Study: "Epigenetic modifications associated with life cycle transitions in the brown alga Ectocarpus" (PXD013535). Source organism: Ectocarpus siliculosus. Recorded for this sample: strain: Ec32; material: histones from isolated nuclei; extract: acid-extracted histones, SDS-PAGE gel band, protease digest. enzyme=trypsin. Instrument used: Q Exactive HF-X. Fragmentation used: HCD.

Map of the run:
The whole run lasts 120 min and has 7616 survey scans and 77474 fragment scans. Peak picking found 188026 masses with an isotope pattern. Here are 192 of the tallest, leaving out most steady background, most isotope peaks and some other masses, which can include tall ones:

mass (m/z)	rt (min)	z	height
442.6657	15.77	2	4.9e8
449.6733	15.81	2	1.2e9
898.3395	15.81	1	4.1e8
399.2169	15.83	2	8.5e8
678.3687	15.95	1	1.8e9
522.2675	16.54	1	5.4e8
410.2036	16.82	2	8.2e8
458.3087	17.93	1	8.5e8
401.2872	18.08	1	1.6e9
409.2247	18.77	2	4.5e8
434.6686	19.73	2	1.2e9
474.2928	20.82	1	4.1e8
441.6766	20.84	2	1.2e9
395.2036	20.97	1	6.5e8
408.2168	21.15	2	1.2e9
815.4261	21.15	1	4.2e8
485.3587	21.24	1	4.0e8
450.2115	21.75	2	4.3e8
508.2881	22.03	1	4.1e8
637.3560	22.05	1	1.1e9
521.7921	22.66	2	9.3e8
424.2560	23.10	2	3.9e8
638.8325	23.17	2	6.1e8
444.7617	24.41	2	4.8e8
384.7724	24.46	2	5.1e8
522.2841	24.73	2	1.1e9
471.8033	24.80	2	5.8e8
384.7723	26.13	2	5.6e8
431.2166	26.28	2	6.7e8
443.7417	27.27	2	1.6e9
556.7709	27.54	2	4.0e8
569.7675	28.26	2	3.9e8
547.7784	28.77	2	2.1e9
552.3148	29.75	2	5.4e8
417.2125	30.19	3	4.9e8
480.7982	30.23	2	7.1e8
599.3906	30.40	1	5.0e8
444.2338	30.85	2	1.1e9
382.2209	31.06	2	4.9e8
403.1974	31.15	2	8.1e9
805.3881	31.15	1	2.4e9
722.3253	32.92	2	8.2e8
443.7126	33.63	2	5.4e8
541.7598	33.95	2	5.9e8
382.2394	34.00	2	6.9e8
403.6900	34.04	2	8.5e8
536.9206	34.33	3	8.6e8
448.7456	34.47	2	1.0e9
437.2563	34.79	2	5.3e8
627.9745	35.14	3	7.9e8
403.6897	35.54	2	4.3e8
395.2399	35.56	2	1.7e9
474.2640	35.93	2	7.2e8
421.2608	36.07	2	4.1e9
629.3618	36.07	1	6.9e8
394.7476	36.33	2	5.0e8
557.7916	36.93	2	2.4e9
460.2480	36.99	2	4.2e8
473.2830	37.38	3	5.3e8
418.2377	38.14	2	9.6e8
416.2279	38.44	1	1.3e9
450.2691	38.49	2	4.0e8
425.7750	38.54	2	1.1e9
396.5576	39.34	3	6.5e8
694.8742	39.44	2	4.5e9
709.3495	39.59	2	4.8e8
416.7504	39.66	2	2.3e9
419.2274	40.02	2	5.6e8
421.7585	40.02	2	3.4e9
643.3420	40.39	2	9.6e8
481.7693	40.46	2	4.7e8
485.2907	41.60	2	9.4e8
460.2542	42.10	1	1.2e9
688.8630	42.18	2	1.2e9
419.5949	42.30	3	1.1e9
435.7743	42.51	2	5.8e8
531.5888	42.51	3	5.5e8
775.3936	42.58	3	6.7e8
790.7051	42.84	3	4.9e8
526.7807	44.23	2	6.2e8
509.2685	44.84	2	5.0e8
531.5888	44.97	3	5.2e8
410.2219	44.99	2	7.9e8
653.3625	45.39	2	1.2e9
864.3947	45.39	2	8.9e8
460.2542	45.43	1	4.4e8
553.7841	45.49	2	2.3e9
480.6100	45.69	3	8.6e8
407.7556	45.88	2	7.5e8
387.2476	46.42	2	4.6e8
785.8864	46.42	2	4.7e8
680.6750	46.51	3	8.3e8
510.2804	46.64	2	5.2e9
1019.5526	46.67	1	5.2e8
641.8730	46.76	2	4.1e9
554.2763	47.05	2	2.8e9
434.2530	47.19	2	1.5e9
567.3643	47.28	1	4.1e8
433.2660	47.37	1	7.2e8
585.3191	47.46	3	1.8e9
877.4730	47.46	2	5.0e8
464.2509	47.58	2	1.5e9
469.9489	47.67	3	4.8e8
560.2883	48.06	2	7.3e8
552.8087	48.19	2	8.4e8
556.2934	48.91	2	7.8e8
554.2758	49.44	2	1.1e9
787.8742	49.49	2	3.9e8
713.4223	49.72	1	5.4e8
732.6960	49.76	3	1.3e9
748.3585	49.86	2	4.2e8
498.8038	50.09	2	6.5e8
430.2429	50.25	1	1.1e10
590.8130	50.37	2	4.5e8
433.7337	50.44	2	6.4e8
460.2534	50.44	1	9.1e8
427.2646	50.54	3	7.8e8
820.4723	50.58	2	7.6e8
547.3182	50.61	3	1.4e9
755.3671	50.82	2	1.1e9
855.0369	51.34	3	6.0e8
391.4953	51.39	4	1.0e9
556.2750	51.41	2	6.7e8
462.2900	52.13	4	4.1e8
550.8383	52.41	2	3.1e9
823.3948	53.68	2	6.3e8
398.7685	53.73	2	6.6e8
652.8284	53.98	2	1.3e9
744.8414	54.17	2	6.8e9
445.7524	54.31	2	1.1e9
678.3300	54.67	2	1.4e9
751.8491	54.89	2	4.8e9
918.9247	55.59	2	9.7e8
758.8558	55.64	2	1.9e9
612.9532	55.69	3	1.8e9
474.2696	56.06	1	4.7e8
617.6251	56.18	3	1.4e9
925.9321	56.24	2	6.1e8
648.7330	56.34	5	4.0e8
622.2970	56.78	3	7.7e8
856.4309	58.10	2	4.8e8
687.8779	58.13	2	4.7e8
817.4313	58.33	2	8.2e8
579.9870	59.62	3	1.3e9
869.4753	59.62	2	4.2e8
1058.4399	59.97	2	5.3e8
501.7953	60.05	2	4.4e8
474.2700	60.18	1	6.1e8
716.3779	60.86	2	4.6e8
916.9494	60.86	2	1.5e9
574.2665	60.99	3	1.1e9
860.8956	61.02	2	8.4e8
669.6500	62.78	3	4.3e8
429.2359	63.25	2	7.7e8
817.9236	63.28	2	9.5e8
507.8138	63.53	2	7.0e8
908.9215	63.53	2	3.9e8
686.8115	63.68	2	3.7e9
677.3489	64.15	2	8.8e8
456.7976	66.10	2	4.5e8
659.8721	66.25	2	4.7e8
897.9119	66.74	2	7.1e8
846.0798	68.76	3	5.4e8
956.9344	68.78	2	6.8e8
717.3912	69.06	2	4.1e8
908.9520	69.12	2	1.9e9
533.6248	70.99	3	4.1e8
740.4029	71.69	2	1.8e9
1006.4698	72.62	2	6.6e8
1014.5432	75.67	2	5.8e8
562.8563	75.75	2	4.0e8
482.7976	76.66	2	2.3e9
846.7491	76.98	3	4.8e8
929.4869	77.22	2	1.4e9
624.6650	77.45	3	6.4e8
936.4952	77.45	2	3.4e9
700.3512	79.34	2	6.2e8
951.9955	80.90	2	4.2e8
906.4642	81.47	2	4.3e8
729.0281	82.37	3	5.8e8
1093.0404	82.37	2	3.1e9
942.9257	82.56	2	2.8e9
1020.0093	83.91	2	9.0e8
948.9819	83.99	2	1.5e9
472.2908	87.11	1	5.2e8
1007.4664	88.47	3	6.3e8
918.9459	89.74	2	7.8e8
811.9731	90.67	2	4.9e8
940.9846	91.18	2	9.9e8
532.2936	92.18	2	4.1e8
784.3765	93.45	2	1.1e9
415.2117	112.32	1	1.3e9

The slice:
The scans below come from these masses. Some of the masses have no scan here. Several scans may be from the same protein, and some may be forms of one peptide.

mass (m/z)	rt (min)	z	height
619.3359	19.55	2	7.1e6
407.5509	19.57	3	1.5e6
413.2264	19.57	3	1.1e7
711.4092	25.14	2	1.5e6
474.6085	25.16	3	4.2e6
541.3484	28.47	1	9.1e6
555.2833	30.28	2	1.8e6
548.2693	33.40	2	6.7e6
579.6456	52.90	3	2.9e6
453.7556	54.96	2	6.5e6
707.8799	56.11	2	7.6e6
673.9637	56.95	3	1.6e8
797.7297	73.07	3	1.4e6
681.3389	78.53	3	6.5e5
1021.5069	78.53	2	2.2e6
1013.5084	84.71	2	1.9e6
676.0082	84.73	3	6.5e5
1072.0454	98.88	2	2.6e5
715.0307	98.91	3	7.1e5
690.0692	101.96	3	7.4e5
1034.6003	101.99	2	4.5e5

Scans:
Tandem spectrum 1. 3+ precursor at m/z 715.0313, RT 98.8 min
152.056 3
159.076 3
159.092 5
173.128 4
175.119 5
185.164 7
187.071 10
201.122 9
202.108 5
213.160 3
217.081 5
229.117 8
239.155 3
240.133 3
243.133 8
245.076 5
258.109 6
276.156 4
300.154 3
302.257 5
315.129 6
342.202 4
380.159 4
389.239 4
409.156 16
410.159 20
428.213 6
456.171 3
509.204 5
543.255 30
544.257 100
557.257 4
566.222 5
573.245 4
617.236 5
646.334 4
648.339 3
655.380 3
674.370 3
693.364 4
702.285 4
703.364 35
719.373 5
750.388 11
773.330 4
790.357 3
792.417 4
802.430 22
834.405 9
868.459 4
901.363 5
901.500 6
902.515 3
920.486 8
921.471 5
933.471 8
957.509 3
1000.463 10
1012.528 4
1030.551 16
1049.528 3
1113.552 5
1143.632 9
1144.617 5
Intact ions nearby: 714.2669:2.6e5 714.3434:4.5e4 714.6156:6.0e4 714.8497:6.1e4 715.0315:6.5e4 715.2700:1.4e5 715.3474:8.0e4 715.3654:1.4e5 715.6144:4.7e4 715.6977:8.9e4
Fragment annotation:
703.364	y6
802.430	y7
1030.551	y9
1000.463	b10
187.071	b2
1143.632	y10
901.500	y8
428.213	int VEAQ
258.109	b3
315.129	int GEQ
1113.552	b11
1012.528	y9-18
573.245	b6
389.239	y3
773.330	b8
342.202	int VIE
276.156	y2
646.334	y5
702.285	b7
159.076	a2
300.154	int VEA
456.171	b5-18
Possible peptides:
* ADASEVEAQVIEVVGEQLEK | 99%
Source protein: Acyl carrier protein (ACP, D7FUM5)

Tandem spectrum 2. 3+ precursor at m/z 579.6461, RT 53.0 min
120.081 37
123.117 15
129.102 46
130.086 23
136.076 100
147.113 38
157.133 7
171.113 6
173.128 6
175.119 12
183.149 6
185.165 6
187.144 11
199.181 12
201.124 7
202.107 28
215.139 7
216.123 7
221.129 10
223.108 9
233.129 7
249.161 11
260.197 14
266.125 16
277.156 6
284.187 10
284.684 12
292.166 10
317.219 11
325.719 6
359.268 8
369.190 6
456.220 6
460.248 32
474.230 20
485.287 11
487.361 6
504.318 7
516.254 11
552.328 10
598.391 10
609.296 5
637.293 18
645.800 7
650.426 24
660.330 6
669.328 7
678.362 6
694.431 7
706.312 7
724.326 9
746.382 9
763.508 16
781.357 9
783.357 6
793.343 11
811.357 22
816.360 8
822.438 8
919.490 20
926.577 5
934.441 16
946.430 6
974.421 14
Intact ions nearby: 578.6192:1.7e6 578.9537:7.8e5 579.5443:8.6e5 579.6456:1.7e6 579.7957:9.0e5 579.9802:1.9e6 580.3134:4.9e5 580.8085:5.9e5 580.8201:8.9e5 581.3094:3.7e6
Fragment annotation:
136.076	immonium Y
129.102	y1-18
147.113	y1
650.426	y5
130.086	y1-17
811.357	b7
474.230	b4
637.293	b5
763.508	y6
260.197	y2
974.421	b8
793.343	b7-18
249.161	int YI-28
292.166	int YK
724.326	b6
359.268	y3
504.318	int IYKV
706.312	b6-18
946.430	a8
277.156	int YI
487.361	y4
456.220	b4-18
369.190	b3-18
325.719	y5^2
609.296	a5
926.577	y7
Possible peptides:
* RTESYSSYIYKVLK | 99%
Source protein: Histone H2B (Esi_0037_0094, D7FWI8)

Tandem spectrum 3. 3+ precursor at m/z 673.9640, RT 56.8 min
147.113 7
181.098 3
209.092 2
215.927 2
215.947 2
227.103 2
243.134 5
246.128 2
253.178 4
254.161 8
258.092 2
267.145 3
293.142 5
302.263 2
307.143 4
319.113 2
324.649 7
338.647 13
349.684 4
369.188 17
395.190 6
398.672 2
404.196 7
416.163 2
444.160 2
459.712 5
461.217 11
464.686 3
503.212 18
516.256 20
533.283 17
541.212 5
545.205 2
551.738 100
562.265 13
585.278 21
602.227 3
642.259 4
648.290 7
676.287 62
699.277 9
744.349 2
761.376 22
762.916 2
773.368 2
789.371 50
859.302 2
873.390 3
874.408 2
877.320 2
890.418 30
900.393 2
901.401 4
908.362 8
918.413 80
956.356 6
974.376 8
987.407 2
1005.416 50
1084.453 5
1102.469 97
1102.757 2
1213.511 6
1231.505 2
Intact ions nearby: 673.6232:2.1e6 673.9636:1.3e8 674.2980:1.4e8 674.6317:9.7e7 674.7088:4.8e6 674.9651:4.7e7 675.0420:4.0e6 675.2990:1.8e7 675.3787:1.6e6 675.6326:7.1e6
Fragment annotation: -
Possible peptides: not identified

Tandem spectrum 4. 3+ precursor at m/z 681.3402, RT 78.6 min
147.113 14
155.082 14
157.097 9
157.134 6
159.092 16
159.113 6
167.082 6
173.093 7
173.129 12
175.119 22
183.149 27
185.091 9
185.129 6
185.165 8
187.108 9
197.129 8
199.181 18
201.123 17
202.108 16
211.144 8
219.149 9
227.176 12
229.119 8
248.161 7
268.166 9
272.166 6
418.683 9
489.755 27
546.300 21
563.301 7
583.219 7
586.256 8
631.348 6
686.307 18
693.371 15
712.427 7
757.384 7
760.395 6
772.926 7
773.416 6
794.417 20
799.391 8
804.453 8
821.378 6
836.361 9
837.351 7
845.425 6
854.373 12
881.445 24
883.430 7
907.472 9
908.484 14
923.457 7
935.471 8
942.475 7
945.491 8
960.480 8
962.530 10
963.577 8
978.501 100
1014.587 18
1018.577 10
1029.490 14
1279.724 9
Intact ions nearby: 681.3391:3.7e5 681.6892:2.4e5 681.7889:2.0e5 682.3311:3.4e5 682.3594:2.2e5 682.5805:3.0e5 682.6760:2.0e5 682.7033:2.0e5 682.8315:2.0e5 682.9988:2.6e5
Fragment annotation:
978.501	y9
489.755	y9^2
881.445	y8
175.119	y1
546.300	y5
794.417	y7
693.371	y6
854.373	b8
268.166	int GPI
836.361	b8-18
583.219	b5
837.351	b8-17
Possible peptides:
* M(ox)SFNSLTGPIPSTFGNLSR | 90%
Source protein: Hypothetical leucine rich repeat protein (Esi_0200_0010, D7FQH2)

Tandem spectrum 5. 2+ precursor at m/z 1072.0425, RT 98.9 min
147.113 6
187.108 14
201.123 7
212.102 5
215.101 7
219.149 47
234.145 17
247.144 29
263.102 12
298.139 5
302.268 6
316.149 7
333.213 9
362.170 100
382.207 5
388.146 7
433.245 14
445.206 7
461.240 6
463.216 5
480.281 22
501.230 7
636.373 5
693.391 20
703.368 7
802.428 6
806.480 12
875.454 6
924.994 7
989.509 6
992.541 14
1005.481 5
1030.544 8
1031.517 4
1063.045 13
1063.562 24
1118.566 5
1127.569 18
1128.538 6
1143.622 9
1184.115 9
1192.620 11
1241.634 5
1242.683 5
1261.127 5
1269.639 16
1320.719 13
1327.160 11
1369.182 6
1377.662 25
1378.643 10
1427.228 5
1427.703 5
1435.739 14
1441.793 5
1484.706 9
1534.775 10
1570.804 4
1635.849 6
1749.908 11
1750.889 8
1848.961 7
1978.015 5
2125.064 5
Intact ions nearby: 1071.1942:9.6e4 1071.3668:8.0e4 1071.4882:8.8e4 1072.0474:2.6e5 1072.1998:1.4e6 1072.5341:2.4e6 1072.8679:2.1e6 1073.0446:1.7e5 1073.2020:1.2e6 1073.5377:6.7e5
Same neutral mass as scan 1, at another charge and at about the same time. Shared peaks include scan 1's y6, y7, y9 and y10.
Fragment annotation:
1063.045	p-18^2
1143.622	y10
1030.544	y9
703.368	y6
802.428	y7
147.113	y1
1441.793	y13
1242.683	y11
1570.804	y14
Possible peptides:
* ADASEVEAQVIEVVGEQLEK | 90%
Source protein: Acyl carrier protein (ACP, D7FUM5)
Likely also present: VFDVTDGNIEFEVNTVDKEAGEIGGVFVSK, 3+, precursor 1072.20. Ions: y2 234.145, b2 247.144, y3 333.213, b3 362.170, b4 461.240, y4 480.281, y6 636.373, y7 693.391, y8 806.480, y10 992.541, y12 1192.620, y13 1320.719, y14 1435.739, y16 1635.849, y17 1749.908, y18 1848.961, y19 1978.015

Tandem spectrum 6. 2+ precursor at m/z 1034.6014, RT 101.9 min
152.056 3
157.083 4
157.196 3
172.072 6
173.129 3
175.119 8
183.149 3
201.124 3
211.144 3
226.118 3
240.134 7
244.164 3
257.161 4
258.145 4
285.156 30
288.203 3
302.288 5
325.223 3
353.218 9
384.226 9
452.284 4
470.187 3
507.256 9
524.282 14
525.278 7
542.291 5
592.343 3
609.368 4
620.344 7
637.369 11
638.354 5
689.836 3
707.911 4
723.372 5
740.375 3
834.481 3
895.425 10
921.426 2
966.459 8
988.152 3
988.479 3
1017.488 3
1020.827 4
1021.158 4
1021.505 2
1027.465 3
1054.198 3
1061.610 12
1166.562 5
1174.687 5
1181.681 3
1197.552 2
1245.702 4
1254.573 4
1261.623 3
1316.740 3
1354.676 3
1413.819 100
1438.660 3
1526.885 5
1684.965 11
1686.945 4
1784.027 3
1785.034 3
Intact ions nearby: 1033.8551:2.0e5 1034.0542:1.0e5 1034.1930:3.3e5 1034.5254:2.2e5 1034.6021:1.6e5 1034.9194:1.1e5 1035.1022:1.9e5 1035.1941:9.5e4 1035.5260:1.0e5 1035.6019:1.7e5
Fragment annotation:
1413.819	y14
285.156	b3
524.282	b6-18
1061.610	y10
1684.965	y17
637.369	b7-18
384.226	b4
353.218	int IPAA
175.119	y1
240.134	int PAA
172.072	b2
1526.885	y15
1174.687	y11
542.291	b6
638.354	b7-17
258.145	int VGT
257.161	a3
834.481	y7
211.144	int IP
1785.034	y18 M+1
183.149	int IP-28
1784.027	y18
288.203	y2
Possible peptides:
* NGLVGTIPAALGGLANVVYLR | 99%
Source protein: Hypothetical leucine rich repeat protein (Esi_0200_0010, D7FQH2)

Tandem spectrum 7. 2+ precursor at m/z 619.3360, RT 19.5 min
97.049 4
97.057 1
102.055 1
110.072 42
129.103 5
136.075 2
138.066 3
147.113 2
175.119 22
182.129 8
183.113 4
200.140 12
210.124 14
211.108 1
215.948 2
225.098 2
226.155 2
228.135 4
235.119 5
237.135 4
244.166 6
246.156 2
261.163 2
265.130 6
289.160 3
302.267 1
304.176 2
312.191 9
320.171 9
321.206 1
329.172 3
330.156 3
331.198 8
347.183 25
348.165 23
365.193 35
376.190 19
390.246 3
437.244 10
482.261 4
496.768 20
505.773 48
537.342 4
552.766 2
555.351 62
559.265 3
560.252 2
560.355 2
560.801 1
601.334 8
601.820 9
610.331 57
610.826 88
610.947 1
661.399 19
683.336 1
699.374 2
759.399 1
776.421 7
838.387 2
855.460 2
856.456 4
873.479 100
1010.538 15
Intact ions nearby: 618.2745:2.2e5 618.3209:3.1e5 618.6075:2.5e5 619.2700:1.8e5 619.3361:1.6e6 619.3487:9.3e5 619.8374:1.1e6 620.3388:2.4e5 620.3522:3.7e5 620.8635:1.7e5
Fragment annotation:
873.479	y8
610.826	p-17^2
610.331	p-18^2
505.773	y9^2
110.072	immonium H
365.193	b3
347.183	b3-18
348.165	b3-17
175.119	y1
496.768	y9-18^2
661.399	y6
1010.538	y9
210.124	b2-18
200.140	a2
437.244	y8^2
776.421	y7
235.119	int HP
237.135	int VH
228.135	b2
856.456	y8-17
390.246	y3
559.265	b5-18
560.252	b5-17
560.355	y5
759.399	y7-17
211.108	b2-17
Possible peptides:
* QVHPDTGISKR | 99%
Source protein: Histone H2B (Esi_0037_0094, D7FWI8)

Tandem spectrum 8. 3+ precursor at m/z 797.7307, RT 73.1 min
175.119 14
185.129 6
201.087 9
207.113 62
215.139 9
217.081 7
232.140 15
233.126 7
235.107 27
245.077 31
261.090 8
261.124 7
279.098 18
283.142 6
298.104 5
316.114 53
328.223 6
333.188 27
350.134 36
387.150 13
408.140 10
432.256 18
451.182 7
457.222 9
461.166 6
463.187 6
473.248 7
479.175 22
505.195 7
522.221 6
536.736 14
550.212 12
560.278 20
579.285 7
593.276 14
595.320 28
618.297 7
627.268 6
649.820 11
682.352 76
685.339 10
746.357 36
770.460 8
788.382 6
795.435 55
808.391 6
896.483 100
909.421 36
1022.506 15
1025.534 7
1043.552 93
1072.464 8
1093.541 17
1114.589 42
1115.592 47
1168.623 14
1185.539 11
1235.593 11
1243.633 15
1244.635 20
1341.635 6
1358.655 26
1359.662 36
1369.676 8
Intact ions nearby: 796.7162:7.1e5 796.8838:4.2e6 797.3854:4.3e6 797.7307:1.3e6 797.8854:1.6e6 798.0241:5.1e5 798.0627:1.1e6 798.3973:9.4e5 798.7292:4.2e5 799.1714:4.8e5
Fragment annotation:
746.357	y7
909.421	y8
560.278	y6
1093.541	y10
1022.506	y9
536.736	b10^2
175.119	y1
593.276	b11^2
649.820	b12^2
1185.539	b11
685.339	b13^2
1072.464	b10
1369.676	b13
473.248	y5
Possible peptides:
* AGSEQQDREALLALYWSSGGPR | 90%
Source protein: Hypothetical leucine rich repeat protein (Esi_0200_0010, D7FQH2)
Likely also present: AYDEAFTLSYVTGR, 2+, precursor 796.88. Ions: y2 232.140, b2 235.107, y3 333.188, b3 350.134, y4 432.256, b4 479.175, b5 550.212, y5 595.320, y6 682.352, y7 795.435, y8 896.483, y9 1043.552, y10 1114.589, y11 1243.633, y12 1358.655

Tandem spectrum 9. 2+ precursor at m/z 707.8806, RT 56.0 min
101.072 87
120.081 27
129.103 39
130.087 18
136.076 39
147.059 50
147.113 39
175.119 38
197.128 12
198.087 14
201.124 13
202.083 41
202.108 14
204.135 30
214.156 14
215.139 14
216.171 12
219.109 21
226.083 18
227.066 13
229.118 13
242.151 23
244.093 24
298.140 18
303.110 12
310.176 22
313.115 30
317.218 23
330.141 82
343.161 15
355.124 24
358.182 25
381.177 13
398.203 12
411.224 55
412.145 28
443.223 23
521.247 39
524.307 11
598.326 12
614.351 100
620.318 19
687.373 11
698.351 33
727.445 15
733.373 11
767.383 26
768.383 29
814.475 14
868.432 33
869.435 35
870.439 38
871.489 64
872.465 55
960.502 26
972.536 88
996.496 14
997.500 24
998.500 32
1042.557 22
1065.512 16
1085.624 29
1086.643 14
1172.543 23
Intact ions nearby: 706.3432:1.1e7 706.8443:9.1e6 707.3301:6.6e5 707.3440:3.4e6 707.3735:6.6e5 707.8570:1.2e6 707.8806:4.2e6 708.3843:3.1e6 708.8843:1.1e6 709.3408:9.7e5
Fragment annotation:
614.351	y6
972.536	y10
101.072	immonium Q
330.141	b3
871.489	y9
202.083	b2
129.103	y1-18
147.113	y1
204.135	y2
313.115	b3-17
1085.624	y11
317.218	y3
443.223	b4
130.087	y1-17
298.140	int PAE
727.445	y7
814.475	y8
Possible peptides:
* SNQLTGSLPAELGK | 99%
Source protein: Hypothetical leucine rich repeat protein (Esi_0200_0010, D7FQH2)
Likely also present: QDQGINAYITYK, 2+, precursor 707.35. Ions: b2 244.093, y2 310.176, y3 411.224, y4 524.307, y5 687.373, y9 1042.557

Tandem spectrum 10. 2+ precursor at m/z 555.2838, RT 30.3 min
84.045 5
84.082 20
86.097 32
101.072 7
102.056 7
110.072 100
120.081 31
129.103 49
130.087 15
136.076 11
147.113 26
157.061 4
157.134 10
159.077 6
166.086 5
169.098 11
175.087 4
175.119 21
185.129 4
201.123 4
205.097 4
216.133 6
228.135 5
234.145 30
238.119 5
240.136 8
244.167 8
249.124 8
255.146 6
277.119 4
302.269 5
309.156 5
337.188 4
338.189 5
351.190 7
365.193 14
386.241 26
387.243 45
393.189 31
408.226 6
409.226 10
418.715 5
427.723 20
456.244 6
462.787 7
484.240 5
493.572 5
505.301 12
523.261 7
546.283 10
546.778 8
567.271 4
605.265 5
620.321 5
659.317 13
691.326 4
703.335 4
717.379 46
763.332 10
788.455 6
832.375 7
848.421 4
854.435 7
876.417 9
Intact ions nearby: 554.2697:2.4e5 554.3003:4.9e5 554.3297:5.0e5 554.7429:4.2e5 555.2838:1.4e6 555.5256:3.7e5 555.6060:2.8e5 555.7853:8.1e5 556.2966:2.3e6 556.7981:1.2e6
Fragment annotation:
110.072	immonium H
129.103	y1-18
717.379	y7
86.097	immonium L/I
393.189	b3
234.145	y2
386.241	y4-18
147.113	y1
427.723	y8^2
84.082	immonium K-17
130.087	y1-17
365.193	a3
505.301	y5
763.332	b7
546.283	p-18^2
876.417	b8
854.435	y8
101.072	immonium Q
216.133	y2-18
159.077	int TG
484.240	int PDTGI
228.135	a2
84.045	immonium Q-17
418.715	y8-18^2
620.321	y6
605.265	b5
238.119	b2-18
848.421	a8
157.061	b1
201.123	int IS
Possible peptides:
* (fo)-QVHPDTGISK | 90%
Source protein: Histone H2B (Esi_0037_0094, D7FWI8)

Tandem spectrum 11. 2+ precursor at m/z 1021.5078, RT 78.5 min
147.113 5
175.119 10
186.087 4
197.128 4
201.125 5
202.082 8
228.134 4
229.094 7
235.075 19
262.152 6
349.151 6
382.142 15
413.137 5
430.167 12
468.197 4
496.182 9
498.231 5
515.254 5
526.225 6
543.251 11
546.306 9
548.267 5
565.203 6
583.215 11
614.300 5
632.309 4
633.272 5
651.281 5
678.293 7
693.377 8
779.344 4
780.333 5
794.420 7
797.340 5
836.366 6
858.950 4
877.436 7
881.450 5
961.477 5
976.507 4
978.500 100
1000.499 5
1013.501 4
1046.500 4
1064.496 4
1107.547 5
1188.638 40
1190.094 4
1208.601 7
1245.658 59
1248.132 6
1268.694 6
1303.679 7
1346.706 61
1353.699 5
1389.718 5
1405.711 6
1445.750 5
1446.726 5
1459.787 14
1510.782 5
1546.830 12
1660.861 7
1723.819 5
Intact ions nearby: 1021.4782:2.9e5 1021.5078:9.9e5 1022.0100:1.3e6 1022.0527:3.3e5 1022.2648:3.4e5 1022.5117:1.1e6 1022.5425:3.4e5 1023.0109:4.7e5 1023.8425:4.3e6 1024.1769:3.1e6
The same neutral mass as scan 4, in a different charge state and at about the same time. Shared peaks include scan 4's b5, y1, y5, y6, y7, y8 and y9.
Fragment annotation:
978.500	y9
1346.706	y13
1245.658	y12
1188.638	y11
235.075	b2
382.142	b3
1459.787	y14
1546.830	y15
583.215	b5
175.119	y1
546.306	y5
496.182	b4
202.082	int NS
693.377	y6
1660.861	y16
678.293	b6-18
794.420	y7
262.152	y2
836.366	b8-18
565.203	b5-18
349.151	int SFN
961.477	y9-17
201.125	int SL
881.450	y8
797.340	b7
780.333	b7-17
1046.500	b10-18
779.344	b7-18
1064.496	b10
228.134	int NL
Possible peptides:
* M(ox)SFNSLTGPIPSTFGNLSR | 99%
Source protein: Hypothetical leucine rich repeat protein (Esi_0200_0010, D7FQH2)

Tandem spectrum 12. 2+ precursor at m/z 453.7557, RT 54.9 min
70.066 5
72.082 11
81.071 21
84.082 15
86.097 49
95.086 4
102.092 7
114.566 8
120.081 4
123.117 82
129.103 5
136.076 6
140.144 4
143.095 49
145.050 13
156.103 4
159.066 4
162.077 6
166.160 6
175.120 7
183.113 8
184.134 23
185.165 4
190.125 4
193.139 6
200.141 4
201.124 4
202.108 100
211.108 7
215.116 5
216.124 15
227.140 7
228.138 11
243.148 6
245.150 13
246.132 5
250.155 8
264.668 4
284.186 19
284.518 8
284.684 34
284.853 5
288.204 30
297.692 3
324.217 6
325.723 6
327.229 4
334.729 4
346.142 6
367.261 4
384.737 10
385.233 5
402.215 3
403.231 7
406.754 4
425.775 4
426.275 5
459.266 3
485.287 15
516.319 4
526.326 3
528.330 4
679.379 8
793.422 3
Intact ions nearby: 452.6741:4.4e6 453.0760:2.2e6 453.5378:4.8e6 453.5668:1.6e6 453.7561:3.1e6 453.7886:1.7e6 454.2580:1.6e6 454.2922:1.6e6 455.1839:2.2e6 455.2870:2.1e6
Fragment annotation:
86.097	immonium L/I
288.204	y2
228.138	b2
679.379	y5
175.120	y1
403.231	y3
211.108	b2-17
136.076	immonium Y
516.319	y4
200.141	a2
793.422	y6
Possible peptides:
* LNYLDIR | 99%
Source protein: Hypothetical leucine rich repeat protein (Esi_0200_0010, D7FQH2)

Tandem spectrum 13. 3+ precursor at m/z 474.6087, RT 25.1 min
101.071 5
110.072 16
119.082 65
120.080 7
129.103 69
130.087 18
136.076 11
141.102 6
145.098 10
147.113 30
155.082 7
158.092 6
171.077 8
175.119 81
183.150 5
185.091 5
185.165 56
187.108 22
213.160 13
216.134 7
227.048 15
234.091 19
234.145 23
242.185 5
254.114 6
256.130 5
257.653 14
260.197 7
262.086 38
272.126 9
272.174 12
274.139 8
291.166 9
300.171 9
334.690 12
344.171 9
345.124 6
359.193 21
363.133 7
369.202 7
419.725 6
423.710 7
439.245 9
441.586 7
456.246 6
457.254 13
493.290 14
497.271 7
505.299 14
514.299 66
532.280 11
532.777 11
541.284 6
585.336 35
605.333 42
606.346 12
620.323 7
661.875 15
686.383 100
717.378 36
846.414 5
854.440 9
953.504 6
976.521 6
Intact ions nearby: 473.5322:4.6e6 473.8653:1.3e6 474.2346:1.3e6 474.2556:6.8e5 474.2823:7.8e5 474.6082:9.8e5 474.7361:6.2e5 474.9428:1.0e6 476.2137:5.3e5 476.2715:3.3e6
Compared with scan 10, this peptide measures about 312.25 Da heavier. Recurring here: that scan's y1, y2, y5, y6, y7 and y8.
Fragment annotation:
129.103	y1-18
185.165	a2
605.333	y11^2
717.378	y7
147.113	y1
234.145	y2
359.193	y7^2
130.087	y1-17
110.072	immonium H
661.875	y12^2
493.290	int KQVH
505.299	y5
213.160	b2
532.777	y10-17^2
532.280	y10-18^2
854.440	y8
441.586	y12^3
620.323	y6
216.134	y2-18
953.504	y9
541.284	y10^2
101.071	immonium Q
Possible peptides:
* VLKQVHPDTGISK | 99%
Source protein: Histone H2B (Esi_0037_0094, D7FWI8)
Likely also present: TC(cam)TAPIER, 2+, precursor 474.23. Ions: y1 175.119, b2 262.086, b3 363.133, y4 514.299, y5 585.336, y6 686.383, y7 846.414

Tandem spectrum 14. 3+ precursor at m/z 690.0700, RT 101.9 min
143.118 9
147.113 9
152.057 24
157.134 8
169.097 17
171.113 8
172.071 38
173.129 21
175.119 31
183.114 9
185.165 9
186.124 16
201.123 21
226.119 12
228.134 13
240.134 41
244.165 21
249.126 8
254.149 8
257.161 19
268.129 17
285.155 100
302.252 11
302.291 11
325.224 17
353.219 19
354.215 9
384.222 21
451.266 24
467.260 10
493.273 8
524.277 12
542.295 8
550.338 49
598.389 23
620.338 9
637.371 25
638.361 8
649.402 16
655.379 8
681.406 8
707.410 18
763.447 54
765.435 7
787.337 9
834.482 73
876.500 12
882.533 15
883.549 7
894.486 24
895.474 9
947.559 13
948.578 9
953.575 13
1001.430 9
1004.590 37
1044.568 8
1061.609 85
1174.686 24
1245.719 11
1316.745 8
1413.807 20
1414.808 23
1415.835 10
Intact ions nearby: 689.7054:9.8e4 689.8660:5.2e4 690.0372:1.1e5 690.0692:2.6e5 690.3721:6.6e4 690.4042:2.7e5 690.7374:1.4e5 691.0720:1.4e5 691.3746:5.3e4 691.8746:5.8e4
The same neutral mass as scan 6, in a different charge state and at about the same time. Shared peaks include that scan's b3, b4, b6, y1, y7, y10, y11 and y14.
Fragment annotation:
285.155	b3
1061.609	y10
834.482	y7
763.447	y6
550.338	y4
240.134	int PAA
172.071	b2
1004.590	y9
175.119	y1
637.371	b7-18
451.266	y3
1174.686	y11
1414.808	y14 M+1
384.222	b4
1413.807	y14
353.219	int IPAA
257.161	a3
707.410	y14^2
169.097	int PA
268.129	b3-17
649.402	y5
228.134	int LGG
947.559	y8
876.500	b10-18
524.277	b6-18
1245.719	y12
467.260	int PAALGG
143.118	int GL-28
655.379	b7
1316.745	y13
638.361	b7-17
1044.568	y10-17
171.113	int GL
542.295	b6
Possible peptides:
* NGLVGTIPAALGGLANVVYLR | 99%
Source protein: Hypothetical leucine rich repeat protein (Esi_0200_0010, D7FQH2)

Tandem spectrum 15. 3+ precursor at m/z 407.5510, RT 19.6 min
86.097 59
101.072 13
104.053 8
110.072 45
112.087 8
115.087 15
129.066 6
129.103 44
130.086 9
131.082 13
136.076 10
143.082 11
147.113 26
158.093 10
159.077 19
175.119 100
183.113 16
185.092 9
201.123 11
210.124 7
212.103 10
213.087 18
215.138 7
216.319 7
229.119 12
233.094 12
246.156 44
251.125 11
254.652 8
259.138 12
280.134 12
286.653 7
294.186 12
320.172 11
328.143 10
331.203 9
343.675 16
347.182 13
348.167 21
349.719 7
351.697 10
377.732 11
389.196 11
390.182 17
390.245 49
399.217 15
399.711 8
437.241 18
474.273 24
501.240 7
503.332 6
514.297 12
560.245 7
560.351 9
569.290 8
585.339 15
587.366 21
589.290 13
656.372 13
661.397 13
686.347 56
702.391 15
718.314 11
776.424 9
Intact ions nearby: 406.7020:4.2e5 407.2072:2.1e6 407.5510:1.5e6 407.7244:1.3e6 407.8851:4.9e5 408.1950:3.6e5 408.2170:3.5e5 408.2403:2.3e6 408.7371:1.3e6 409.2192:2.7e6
Compared with scan 7, the neutral mass is about 17.03 Da lighter. The peaks in common include that scan's y1, y3, y5, y6, y7 and y8^2. Moved by the same mass: scan 7's b3 to 348.167.
Fragment annotation:
175.119	y1
86.097	immonium L/I
390.245	y3
110.072	immonium H
348.167	b3
437.241	y8^2
183.113	a2
101.072	immonium Q
661.397	y6
718.314	b7
320.172	a3
158.093	y1-17
560.351	y5
331.203	y6^2
776.424	y7
112.087	immonium R-17
560.245	b5
503.332	y4
Possible peptides:
* (pyro)-QVHPDTGISKR | 99%
Source protein: Histone H2B (Esi_0037_0094, D7FWI8)

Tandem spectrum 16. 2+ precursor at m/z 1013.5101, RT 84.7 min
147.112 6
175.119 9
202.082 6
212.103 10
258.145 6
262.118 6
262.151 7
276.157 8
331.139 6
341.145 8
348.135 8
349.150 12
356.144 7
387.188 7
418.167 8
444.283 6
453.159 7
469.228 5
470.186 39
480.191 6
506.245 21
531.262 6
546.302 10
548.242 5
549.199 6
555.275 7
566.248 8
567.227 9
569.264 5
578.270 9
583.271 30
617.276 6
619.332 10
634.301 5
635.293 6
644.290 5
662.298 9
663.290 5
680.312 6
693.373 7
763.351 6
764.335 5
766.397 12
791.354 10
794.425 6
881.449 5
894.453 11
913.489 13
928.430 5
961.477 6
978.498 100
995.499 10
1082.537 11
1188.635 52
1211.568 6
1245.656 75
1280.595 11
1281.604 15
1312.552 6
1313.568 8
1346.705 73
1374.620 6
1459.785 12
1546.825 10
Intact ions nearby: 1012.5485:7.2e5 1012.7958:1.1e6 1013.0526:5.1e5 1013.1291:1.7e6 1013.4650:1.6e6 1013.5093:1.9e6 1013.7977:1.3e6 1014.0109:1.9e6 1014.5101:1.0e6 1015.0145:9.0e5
Compared with scan 4, this peptide measures about 15.99 Da lighter. Shared peaks include scan 4's y1, y5, y6, y7, y8 and y9. Moved by the same mass: that scan's b5 to 567.227.
Fragment annotation:
978.498	y9
1245.656	y12
1346.705	y13
1188.635	y11
349.150	int SFN
1459.785	y14
1546.825	y15
546.302	y5
175.119	y1
567.227	b5
662.298	b6-18
348.135	b3-18
693.373	y6
262.151	y2
794.425	y7
202.082	int NS
331.139	int SFN-18
262.118	int FN
961.477	y9-17
763.351	b7-18
480.191	b4
680.312	b6
764.335	b7-17
663.290	b6-17
881.449	y8
Possible peptides:
* MSFNSLTGPIPSTFGNLSR | 99%
Source protein: Hypothetical leucine rich repeat protein (Esi_0200_0010, D7FQH2)

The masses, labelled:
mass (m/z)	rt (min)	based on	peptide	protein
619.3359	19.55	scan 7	QVHPDTGISKR	Histone H2B (D7FWI8)
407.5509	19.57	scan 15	(pyro)-QVHPDTGISKR	Histone H2B (D7FWI8)
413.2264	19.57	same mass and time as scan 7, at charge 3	QVHPDTGISKR	Histone H2B (D7FWI8)
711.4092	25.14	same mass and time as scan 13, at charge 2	VLKQVHPDTGISK	Histone H2B (D7FWI8)
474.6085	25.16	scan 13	VLKQVHPDTGISK	Histone H2B (D7FWI8)
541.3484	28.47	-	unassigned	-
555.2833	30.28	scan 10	(fo)-QVHPDTGISK	Histone H2B (D7FWI8)
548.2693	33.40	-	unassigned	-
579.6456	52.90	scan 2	RTESYSSYIYKVLK	Histone H2B (D7FWI8)
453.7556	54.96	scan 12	LNYLDIR	Hypothetical leucine rich repeat protein (D7FQH2)
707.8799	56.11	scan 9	SNQLTGSLPAELGK	Hypothetical leucine rich repeat protein (D7FQH2)
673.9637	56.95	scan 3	unassigned	-
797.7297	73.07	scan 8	AGSEQQDREALLALYWSSGGPR	Hypothetical leucine rich repeat protein (D7FQH2)
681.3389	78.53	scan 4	M(ox)SFNSLTGPIPSTFGNLSR	Hypothetical leucine rich repeat protein (D7FQH2)
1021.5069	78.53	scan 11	M(ox)SFNSLTGPIPSTFGNLSR	Hypothetical leucine rich repeat protein (D7FQH2)
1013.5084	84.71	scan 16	MSFNSLTGPIPSTFGNLSR	Hypothetical leucine rich repeat protein (D7FQH2)
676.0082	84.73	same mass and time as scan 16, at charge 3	MSFNSLTGPIPSTFGNLSR	Hypothetical leucine rich repeat protein (D7FQH2)
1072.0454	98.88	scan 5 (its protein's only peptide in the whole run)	ADASEVEAQVIEVVGEQLEK	ACP (rests on one peptide)
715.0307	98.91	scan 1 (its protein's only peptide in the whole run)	ADASEVEAQVIEVVGEQLEK	ACP (rests on one peptide)
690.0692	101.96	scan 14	NGLVGTIPAALGGLANVVYLR	Hypothetical leucine rich repeat protein (D7FQH2)
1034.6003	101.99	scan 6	NGLVGTIPAALGGLANVVYLR	Hypothetical leucine rich repeat protein (D7FQH2)

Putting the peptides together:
- Scans 2, 7, 10, 13 and 15: 4 peptides of Histone H2B (Esi_0037_0094, D7FWI8). These scans cover residues 25-49 of its 116 residues.
- Scans 4, 6, 8, 9, 11, 12, 14 and 16: 5 peptides of Hypothetical leucine rich repeat protein (Esi_0200_0010, D7FQH2). These scans cover residues 4-25 and 60-120 of its 237 residues.